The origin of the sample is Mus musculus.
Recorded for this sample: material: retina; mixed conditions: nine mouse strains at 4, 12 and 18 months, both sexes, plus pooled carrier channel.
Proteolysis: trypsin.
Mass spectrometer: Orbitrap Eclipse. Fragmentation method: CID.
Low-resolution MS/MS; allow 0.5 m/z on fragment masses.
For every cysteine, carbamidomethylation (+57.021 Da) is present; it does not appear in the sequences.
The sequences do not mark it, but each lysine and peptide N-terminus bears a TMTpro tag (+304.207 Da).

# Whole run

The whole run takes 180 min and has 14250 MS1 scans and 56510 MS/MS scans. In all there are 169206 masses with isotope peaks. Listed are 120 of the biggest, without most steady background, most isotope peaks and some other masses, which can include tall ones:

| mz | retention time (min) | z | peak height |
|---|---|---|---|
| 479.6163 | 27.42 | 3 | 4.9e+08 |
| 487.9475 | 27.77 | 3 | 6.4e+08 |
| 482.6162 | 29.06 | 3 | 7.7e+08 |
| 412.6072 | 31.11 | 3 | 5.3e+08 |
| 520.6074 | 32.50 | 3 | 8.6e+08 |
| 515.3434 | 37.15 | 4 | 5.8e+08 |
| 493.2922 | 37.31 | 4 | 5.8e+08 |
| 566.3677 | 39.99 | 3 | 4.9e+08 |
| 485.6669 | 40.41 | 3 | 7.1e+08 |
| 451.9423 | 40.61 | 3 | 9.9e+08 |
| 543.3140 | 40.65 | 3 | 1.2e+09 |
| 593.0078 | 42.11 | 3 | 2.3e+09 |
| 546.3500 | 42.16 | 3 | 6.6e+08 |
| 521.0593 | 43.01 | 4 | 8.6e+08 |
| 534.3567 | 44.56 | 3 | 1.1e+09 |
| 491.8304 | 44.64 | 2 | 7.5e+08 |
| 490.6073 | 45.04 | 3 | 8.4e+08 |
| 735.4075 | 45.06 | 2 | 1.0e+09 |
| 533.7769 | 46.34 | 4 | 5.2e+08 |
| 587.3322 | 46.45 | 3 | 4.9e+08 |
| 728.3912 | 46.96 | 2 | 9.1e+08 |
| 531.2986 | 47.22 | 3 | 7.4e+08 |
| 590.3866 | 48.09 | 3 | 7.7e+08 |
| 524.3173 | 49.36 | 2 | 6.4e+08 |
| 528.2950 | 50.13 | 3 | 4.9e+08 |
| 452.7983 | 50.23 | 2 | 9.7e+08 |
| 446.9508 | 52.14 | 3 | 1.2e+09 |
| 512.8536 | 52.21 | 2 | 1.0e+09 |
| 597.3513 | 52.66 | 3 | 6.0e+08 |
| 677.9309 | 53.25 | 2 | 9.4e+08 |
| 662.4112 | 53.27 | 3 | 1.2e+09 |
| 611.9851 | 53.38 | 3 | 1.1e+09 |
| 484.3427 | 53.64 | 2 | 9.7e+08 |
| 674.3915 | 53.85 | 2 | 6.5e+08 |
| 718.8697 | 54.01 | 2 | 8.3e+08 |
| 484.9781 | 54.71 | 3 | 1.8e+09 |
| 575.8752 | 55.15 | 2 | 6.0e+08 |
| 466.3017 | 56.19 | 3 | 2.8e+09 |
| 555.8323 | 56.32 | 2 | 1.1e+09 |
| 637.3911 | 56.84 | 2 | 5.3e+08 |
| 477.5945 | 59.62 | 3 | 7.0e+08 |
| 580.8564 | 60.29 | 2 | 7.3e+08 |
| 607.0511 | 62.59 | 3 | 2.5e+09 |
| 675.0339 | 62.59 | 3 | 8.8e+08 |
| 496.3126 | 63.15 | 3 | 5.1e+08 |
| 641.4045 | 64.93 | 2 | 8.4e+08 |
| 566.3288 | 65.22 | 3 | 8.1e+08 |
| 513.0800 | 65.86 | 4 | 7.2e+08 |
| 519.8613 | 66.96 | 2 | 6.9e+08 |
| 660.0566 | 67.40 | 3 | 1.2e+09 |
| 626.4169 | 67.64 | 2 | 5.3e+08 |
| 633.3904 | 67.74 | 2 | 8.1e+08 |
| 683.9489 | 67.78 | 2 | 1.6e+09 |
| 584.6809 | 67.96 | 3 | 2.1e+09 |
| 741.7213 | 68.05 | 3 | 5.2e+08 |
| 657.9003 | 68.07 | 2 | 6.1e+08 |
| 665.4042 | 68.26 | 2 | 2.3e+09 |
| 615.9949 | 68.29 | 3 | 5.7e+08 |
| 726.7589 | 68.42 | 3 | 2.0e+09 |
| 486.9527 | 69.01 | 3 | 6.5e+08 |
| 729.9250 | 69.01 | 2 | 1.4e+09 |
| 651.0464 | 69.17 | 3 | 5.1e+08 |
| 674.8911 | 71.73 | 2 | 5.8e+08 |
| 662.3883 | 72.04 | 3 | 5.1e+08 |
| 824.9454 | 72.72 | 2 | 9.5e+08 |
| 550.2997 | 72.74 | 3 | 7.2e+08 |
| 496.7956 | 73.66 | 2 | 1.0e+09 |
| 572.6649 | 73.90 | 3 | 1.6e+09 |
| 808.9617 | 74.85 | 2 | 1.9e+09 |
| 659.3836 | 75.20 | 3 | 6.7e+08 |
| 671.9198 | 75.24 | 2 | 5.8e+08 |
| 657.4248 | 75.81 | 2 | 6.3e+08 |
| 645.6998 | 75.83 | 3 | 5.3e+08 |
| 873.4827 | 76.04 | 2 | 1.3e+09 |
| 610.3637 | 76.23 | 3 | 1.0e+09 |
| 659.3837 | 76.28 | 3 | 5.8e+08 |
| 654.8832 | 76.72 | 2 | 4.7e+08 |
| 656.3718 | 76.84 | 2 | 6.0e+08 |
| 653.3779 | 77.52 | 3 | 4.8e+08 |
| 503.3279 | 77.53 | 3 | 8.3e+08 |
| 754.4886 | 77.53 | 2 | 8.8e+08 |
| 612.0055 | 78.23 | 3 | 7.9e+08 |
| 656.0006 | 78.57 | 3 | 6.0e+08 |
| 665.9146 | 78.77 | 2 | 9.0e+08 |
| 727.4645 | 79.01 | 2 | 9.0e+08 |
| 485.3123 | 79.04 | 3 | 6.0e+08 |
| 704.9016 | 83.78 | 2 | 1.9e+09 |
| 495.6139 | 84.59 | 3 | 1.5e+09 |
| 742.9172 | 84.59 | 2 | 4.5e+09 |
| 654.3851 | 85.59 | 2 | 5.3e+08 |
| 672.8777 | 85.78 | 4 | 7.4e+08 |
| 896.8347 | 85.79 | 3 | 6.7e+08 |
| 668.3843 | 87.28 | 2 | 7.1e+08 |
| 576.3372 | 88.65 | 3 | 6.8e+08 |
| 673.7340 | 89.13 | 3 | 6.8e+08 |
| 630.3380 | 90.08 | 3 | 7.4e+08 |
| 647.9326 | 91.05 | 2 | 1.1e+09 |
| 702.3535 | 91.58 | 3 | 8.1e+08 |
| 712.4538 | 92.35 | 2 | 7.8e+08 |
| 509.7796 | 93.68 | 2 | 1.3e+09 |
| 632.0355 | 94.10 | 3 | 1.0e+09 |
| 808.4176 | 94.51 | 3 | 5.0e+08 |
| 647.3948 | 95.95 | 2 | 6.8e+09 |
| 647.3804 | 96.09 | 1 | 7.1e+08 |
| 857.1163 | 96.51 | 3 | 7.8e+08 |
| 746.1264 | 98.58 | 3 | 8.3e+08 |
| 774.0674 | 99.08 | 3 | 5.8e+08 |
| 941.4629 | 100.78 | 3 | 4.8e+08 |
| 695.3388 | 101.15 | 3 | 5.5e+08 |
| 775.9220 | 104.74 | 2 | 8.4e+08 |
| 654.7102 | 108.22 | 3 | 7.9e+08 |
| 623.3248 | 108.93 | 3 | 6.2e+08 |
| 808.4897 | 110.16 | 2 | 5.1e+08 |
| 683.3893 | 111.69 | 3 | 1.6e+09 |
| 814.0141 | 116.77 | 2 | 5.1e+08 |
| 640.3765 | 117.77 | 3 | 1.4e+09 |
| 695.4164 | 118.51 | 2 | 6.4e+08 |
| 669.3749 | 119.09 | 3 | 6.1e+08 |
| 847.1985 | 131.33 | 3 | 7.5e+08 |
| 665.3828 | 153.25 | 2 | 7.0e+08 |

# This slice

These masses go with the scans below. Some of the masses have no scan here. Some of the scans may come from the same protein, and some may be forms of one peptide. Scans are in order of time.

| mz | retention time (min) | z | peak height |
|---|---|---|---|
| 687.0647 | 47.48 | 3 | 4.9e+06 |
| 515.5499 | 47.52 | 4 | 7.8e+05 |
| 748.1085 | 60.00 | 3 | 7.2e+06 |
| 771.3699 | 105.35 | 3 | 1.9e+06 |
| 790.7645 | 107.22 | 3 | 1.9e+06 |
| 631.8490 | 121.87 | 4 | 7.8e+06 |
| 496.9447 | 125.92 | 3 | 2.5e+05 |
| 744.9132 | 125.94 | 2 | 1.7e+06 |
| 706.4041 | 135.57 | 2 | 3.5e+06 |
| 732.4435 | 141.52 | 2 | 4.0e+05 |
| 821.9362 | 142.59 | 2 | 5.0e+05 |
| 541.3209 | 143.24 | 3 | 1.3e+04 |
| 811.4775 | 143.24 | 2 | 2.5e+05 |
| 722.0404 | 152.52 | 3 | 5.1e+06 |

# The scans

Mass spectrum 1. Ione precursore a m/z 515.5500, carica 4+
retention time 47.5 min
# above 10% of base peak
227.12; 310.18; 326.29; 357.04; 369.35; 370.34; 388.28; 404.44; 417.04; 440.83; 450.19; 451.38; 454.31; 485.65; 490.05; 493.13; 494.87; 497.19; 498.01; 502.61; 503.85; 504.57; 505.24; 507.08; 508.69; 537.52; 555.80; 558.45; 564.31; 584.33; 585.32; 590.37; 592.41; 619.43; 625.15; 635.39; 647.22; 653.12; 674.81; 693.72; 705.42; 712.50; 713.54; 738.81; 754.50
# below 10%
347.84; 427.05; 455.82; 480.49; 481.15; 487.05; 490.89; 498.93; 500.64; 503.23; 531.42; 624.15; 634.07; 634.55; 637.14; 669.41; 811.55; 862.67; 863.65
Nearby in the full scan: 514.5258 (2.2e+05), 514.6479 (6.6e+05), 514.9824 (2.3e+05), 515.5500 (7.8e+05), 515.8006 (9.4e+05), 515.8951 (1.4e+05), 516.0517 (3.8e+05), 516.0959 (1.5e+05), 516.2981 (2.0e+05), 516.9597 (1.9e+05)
Peak assignments: 369.35 (y3 +PPR), 497.19 (y4 +Q), 584.33 (y5 +S), 712.50 (y6 +Q), 357.04 (y6^2+), 811.55 (y7 +V), 404.44 (b1 +V), 590.37 (b3 +DA), 625.15 (b6^2+ +KPE), 674.81 (b7^2+ +V), 738.81 (b8^2+ +Q), 347.84 (y6-H2O^2+), 370.34 (y3 13C), 585.32 (y5 13C), 713.54 (y6 13C)
First choice: VDAKPEVQSQPPR 0.98
Source protein: Ras GTPase-activating protein-binding protein 2 (G3bp2, P97379)

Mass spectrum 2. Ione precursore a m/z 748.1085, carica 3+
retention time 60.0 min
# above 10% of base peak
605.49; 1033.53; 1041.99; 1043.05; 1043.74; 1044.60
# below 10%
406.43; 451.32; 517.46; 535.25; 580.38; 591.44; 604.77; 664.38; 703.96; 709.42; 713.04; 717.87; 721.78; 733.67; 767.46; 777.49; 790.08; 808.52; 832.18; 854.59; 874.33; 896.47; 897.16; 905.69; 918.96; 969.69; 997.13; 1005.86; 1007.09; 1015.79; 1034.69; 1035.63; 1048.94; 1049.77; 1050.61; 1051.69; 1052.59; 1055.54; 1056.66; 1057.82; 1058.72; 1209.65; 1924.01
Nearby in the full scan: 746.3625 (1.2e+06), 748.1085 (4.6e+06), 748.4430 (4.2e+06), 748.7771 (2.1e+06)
Peak assignments: 451.32 (y1 +K), 580.38 (y2 +E), 709.42 (y3 +E), 808.52 (y4 +V), 1033.53 (y6 +PQ), 733.67 (y7^2+ +K), 790.08 (y8^2+ +L), 854.59 (y9^2+ +E), 918.96 (y10^2+ +E), 664.38 (b3 +TEE), 777.49 (b4 +L), 1209.65 (b5 +K), 605.49 (b5^2+), 717.87 (b7^2+ +PQ), 767.46 (b8^2+ +V), 832.18 (b9^2+ +E), 896.47 (b10^2+ +E), 1034.69 (y6 13C)
First choice: TEELKPQVEEK 0.99
Source protein: Ras GTPase-activating protein-binding protein 2 (G3bp2, P97379)

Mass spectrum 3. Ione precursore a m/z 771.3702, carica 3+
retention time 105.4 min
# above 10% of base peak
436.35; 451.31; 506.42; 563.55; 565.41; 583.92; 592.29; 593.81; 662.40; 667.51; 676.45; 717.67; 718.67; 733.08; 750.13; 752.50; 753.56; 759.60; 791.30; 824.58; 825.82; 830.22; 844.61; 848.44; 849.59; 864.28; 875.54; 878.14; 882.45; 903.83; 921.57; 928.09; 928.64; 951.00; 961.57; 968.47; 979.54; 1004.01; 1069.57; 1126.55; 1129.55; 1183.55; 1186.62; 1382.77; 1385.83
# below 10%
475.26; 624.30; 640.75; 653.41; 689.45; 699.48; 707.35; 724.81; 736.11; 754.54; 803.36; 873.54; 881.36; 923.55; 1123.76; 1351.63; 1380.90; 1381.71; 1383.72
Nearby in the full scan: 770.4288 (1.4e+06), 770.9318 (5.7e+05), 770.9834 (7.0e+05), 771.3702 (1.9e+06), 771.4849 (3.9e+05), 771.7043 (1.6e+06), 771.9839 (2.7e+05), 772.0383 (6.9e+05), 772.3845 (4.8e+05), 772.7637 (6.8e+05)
Peak assignments: 506.42 (y4), 662.40 (y6 +VG), 791.30 (y7 +E), 848.44 (y8 +G), 961.57 (y9 +L), 1129.55 (y11 +PA), 565.41 (y11^2+), 1186.62 (y12 +G), 593.81 (y12^2+), 475.26 (b2 +LG), 979.54 (b6), 1126.55 (b7 +F), 1183.55 (b8 +G), 640.75 (b9^2+ +P), 1351.63 (b10 +A), 676.45 (b10^2+), 733.08 (b11^2+ +L), 825.82 (b13^2+ +GE), 875.54 (b14^2+ +V), 968.47 (b16^2+ +GE), 1004.01 (b17^2+ +A), 1069.57 (b18^2+ +M), 752.50 (b12-H2O^2+), 667.51 (y13^2+ or b10-H2O^2+), 849.59 (y8 13C)
First choice: LGDDCNFGPALGEVGEAMR 0.99
Source protein: Endophilin-A1 (Sh3gl2, Q62420)

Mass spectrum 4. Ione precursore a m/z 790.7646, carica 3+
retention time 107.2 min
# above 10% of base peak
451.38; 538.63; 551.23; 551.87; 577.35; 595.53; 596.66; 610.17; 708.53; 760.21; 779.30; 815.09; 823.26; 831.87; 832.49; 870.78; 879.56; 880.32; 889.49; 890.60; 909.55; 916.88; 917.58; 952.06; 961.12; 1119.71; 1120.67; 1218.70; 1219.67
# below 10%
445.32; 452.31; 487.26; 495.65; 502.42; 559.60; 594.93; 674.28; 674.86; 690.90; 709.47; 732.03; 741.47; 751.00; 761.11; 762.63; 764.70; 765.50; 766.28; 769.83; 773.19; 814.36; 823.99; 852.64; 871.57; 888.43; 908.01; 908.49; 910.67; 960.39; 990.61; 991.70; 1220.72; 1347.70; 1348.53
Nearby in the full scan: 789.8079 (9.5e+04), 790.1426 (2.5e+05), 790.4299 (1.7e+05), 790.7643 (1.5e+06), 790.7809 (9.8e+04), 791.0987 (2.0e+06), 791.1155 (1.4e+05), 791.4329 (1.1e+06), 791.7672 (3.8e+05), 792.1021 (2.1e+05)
Peak assignments: 451.38 (y1 +K), 595.53 (y3 +GS), 708.53 (y4 +L), 852.64 (y6 +GS), 909.55 (y7 +G), 690.90 (y11^2+), 741.47 (y12^2+ +T), 889.49 (b6), 990.61 (b7 +T), 1119.71 (b8 +E), 1218.70 (b9 +V), 610.17 (b9^2+), 1347.70 (b10 +E), 760.21 (b12^2+ +NG), 831.87 (b14^2+ +GS), 888.43 (b15^2+ +L), 916.88 (b16^2+ +G), 751.00 (b12-H2O^2+), 823.26 (b14-H2O^2+), 879.56 (b15-H2O^2+), 908.01 (b16-H2O^2+), 502.42 (a3), 452.31 (y1 13C), 596.66 (y3 13C), 709.47 (y4 13C), 890.60 (b6 13C), 910.67 (y7 13C), 991.70 (b7 13C), 1120.67 (b8 13C), 1348.53 (b10 13C)
First choice: GAD[Dehydrated]FLVTEVENGGSLGSK 0.80
Source protein: Pyruvate kinase PKM (Pkm, P52480), if the peptide is right

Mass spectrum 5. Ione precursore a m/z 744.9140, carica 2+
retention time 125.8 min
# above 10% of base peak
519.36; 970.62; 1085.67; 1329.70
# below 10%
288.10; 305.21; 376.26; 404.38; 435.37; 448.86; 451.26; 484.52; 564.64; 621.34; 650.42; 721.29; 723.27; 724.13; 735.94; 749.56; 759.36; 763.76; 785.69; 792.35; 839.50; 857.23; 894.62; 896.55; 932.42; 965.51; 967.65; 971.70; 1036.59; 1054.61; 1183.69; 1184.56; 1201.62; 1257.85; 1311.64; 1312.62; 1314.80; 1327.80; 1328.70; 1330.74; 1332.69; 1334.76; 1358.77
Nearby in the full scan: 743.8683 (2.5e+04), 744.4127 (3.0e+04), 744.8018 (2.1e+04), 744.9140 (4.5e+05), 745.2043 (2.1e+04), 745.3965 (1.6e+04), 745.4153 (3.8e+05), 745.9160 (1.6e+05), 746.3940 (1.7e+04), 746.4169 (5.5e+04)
Peak assignments: 435.37 (y3 +FIR), 839.50 (y7), 970.62 (y8 +M), 1085.67 (y9 +D), 404.38 (b1 +V), 519.36 (b2 +D), 650.42 (b3 +M), 896.55 (b5 +VF), 967.65 (b6 +A), 1054.61 (b7 +S), 1314.80 (b9 +FI), 1036.59 (b7-H2O), 1183.69 (b8-H2O), 376.26 (a1), 735.94 (precursor-H2O^2+), 971.70 (y8 13C), 1184.56 (b8-H2O 13C)
First choice: VDMVFASFIR 0.99
Source protein: Pyruvate kinase PKM (Pkm, P52480)

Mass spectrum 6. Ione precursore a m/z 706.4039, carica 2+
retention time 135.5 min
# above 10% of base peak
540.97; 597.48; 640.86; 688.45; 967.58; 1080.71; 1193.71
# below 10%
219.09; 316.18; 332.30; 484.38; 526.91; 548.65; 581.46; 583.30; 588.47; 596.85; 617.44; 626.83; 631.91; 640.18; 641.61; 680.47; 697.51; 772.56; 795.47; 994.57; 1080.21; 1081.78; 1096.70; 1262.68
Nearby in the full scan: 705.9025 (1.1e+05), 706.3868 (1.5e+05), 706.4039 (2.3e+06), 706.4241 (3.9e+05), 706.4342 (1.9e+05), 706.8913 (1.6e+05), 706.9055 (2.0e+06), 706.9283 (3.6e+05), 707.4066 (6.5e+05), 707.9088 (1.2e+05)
Peak assignments: 219.09 (y2 +SL), 332.30 (y3 +I), 994.57 (y9), 581.46 (b2 +IY), 680.47 (b3 +V), 795.47 (b4 +D), 967.58 (b6 +DG), 1080.71 (b7 +L), 1193.71 (b8 +I), 484.38 (y5-H2O), 1262.68 (b9-H2O), 697.51 (precursor-H2O^2+), 1081.78 (b7 13C)
First choice: IYVDDGLISL 0.99
Source protein: Pyruvate kinase PKM (Pkm, P52480)

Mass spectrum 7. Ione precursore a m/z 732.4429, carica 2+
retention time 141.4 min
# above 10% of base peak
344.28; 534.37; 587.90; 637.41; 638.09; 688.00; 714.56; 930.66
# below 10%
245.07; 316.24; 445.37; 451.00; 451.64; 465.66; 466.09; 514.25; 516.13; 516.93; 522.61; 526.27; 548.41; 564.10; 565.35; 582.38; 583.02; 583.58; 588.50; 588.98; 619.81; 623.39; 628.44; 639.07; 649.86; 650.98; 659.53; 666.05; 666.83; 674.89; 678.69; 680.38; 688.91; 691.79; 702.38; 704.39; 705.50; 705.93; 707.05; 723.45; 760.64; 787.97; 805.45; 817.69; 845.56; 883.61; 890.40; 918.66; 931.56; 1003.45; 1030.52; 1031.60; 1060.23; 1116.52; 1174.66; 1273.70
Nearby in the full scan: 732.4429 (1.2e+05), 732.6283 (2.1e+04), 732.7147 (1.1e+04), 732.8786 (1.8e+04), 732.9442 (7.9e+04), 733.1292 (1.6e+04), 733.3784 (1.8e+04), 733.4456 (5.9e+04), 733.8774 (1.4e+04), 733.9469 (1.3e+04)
Peak assignments: 534.37 (y5), 704.39 (y7 +GL), 659.53 (b4), 760.64 (b5 +T), 817.69 (b6 +G), 930.66 (b7 +L), 1174.66 (b9 +PF), 1273.70 (b10 +V), 723.45 (precursor-H2O^2+), 705.50 (y7 13C), 931.56 (b7 13C)
First choice: VAALTGLPFVTA 0.99
Source protein: Fumarate hydratase, mitochondrial (Fh, P97807)

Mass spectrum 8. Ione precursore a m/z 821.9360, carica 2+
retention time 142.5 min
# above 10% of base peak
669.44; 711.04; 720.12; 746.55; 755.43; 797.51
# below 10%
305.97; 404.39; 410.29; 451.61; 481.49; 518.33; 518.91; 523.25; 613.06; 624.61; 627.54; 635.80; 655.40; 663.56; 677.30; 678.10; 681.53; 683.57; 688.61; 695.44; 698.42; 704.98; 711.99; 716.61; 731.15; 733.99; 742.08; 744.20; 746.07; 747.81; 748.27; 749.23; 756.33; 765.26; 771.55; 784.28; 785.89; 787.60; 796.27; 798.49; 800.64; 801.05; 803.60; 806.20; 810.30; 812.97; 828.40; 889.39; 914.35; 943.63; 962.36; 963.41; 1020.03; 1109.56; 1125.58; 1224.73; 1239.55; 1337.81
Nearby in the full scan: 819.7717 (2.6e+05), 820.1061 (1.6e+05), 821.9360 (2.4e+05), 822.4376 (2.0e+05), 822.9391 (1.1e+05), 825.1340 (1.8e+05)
Peak assignments: 681.53 (y6), 828.40 (y7 +F), 1125.58 (y10 +PTV), 1239.55 (y11 +N), 404.39 (b1 +V), 518.33 (b2 +N), 716.61 (b4 +PT), 1109.56 (b7 +VFF), 1224.73 (b8 +D), 1337.81 (b9 +I), 810.30 (y7-H2O), 698.42 (b4-H2O), 797.51 (b5-H2O), 688.61 (a4), 787.60 (a5), 812.97 (precursor-H2O^2+)
First choice: VNPTVFFDITAD 0.99
Source protein: Peptidyl-prolyl cis-trans isomerase A (Ppia, P17742)

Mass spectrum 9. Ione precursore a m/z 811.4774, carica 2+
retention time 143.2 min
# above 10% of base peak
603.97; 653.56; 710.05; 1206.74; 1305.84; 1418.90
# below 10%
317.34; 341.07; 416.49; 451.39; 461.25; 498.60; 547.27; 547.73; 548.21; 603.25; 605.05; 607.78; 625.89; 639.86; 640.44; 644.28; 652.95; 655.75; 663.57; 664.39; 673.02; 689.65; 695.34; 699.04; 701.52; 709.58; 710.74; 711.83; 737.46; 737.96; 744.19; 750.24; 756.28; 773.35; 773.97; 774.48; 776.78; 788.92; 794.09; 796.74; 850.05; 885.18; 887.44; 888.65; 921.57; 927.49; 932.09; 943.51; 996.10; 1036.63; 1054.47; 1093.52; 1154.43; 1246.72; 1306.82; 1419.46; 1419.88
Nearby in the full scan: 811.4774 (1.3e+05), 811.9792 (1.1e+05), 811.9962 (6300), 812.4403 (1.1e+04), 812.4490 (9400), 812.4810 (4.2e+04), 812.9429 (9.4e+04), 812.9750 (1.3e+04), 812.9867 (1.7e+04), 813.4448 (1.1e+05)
Peak assignments: 317.34 (y3 +LQG), 416.49 (y4 +V), 927.49 (y9), 695.34 (b3 +YQV), 921.57 (b5 +LL), 1036.63 (b6 +D), 1093.52 (b7 +G), 1206.74 (b8 +L), 1305.84 (b9 +V), 1418.90 (b10 +L), 1306.82 (b9 13C)
First choice: YQVLLDGLVLQG 0.99
Source protein: V-type proton ATPase subunit E 1 (Atp6v1e1, P50518)

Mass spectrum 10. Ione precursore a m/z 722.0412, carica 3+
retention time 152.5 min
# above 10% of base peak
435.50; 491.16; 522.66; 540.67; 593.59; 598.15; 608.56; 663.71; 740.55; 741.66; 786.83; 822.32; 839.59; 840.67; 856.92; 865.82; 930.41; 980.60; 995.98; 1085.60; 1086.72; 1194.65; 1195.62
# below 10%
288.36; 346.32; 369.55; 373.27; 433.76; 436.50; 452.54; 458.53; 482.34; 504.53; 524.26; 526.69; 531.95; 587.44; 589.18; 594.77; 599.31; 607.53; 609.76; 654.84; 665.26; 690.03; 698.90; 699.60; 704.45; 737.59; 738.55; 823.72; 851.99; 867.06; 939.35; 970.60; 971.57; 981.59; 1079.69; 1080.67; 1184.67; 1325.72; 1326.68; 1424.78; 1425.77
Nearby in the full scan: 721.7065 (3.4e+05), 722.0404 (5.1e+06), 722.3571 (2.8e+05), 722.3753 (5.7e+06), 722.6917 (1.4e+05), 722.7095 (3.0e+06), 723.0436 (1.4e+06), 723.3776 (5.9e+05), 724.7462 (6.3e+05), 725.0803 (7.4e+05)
Compared with scan 5, this peptide measures about 675.29 Da heavier. Shared peaks include scan 5's y3, y7, y8 and y9. Shifted by that mass: that scan's b1 to 1079.69 (b7 here), b2 to 1194.65 (b8 here), b3 to 1325.72 (b9 here).
Peak assignments: 288.36 (y2 +IR), 435.50 (y3 +F), 522.66 (y4 +S), 593.59 (y5 +A), 740.55 (y6 +F), 839.59 (y7 +V), 970.60 (y8 +M), 1085.60 (y9 +D), 1184.67 (y10 +V), 452.54 (b1 +F), 608.56 (b3 +GV), 737.59 (b4 +E), 980.60 (b6 +QD), 491.16 (b6^2+), 1079.69 (b7 +V), 540.67 (b7^2+), 1194.65 (b8 +D), 598.15 (b8^2+), 1325.72 (b9 +M), 663.71 (b9^2+), 1424.78 (b10 +V), 786.83 (b11^2+ +F), 822.32 (b12^2+ +A), 939.35 (b14^2+ +SF), 995.98 (b15^2+ +I), 589.18 (b8-H2O^2+), 930.41 (b14-H2O^2+), 856.92 (y15^2+ or b13-H2O^2+), 865.82 (b13^2+ or b5), 436.50 (y3 13C), 594.77 (y5 13C), 609.76 (b3 13C), 738.55 (b4 13C), 741.66 (y6 13C), 840.67 (y7 13C), 971.57 (y8 13C), 981.59 (b6 13C), 1080.67 (b7 13C), 1086.72 (y9 13C), 1195.62 (b8 13C), 1326.68 (b9 13C), 1425.77 (b10 13C)
First choice: FGVEQDVDMVFASFIR 0.99
Source protein: Pyruvate kinase PKM (Pkm, P52480)

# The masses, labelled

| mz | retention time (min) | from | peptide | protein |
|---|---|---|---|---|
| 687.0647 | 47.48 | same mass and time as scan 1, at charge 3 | VDAKPEVQSQPPR | G3bp2 |
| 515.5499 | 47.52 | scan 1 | VDAKPEVQSQPPR | G3bp2 |
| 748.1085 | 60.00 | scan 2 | TEELKPQVEEK | G3bp2 |
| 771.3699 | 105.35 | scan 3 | LGDDCNFGPALGEVGEAMR | Sh3gl2 |
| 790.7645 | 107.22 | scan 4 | GAD[Dehydrated]FLVTEVENGGSLGSK (uncertain) | Pkm, if the peptide is right |
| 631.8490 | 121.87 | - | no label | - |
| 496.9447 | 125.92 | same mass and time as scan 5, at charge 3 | VDMVFASFIR | Pkm |
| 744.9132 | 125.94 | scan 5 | VDMVFASFIR | Pkm |
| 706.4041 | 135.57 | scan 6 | IYVDDGLISL | Pkm |
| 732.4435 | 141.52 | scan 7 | VAALTGLPFVTA | Fh |
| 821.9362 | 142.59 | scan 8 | VNPTVFFDITAD | Ppia |
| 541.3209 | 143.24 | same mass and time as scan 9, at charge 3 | YQVLLDGLVLQG | Atp6v1e1 |
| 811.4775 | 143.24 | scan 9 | YQVLLDGLVLQG | Atp6v1e1 |
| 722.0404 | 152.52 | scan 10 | FGVEQDVDMVFASFIR | Pkm |

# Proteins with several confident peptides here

- Scans 1 and 2: 2 peptides of Ras GTPase-activating protein-binding protein 2 (G3bp2, P97379). These scans cover residues 206-216 and 278-290 of its 482 residues.
- Scans 5, 6 and 10: 3 peptides of Pyruvate kinase PKM (Pkm, P52480). These scans cover residues 174-183 and 231-246 of its 531 residues. Scan 4 may belong here too.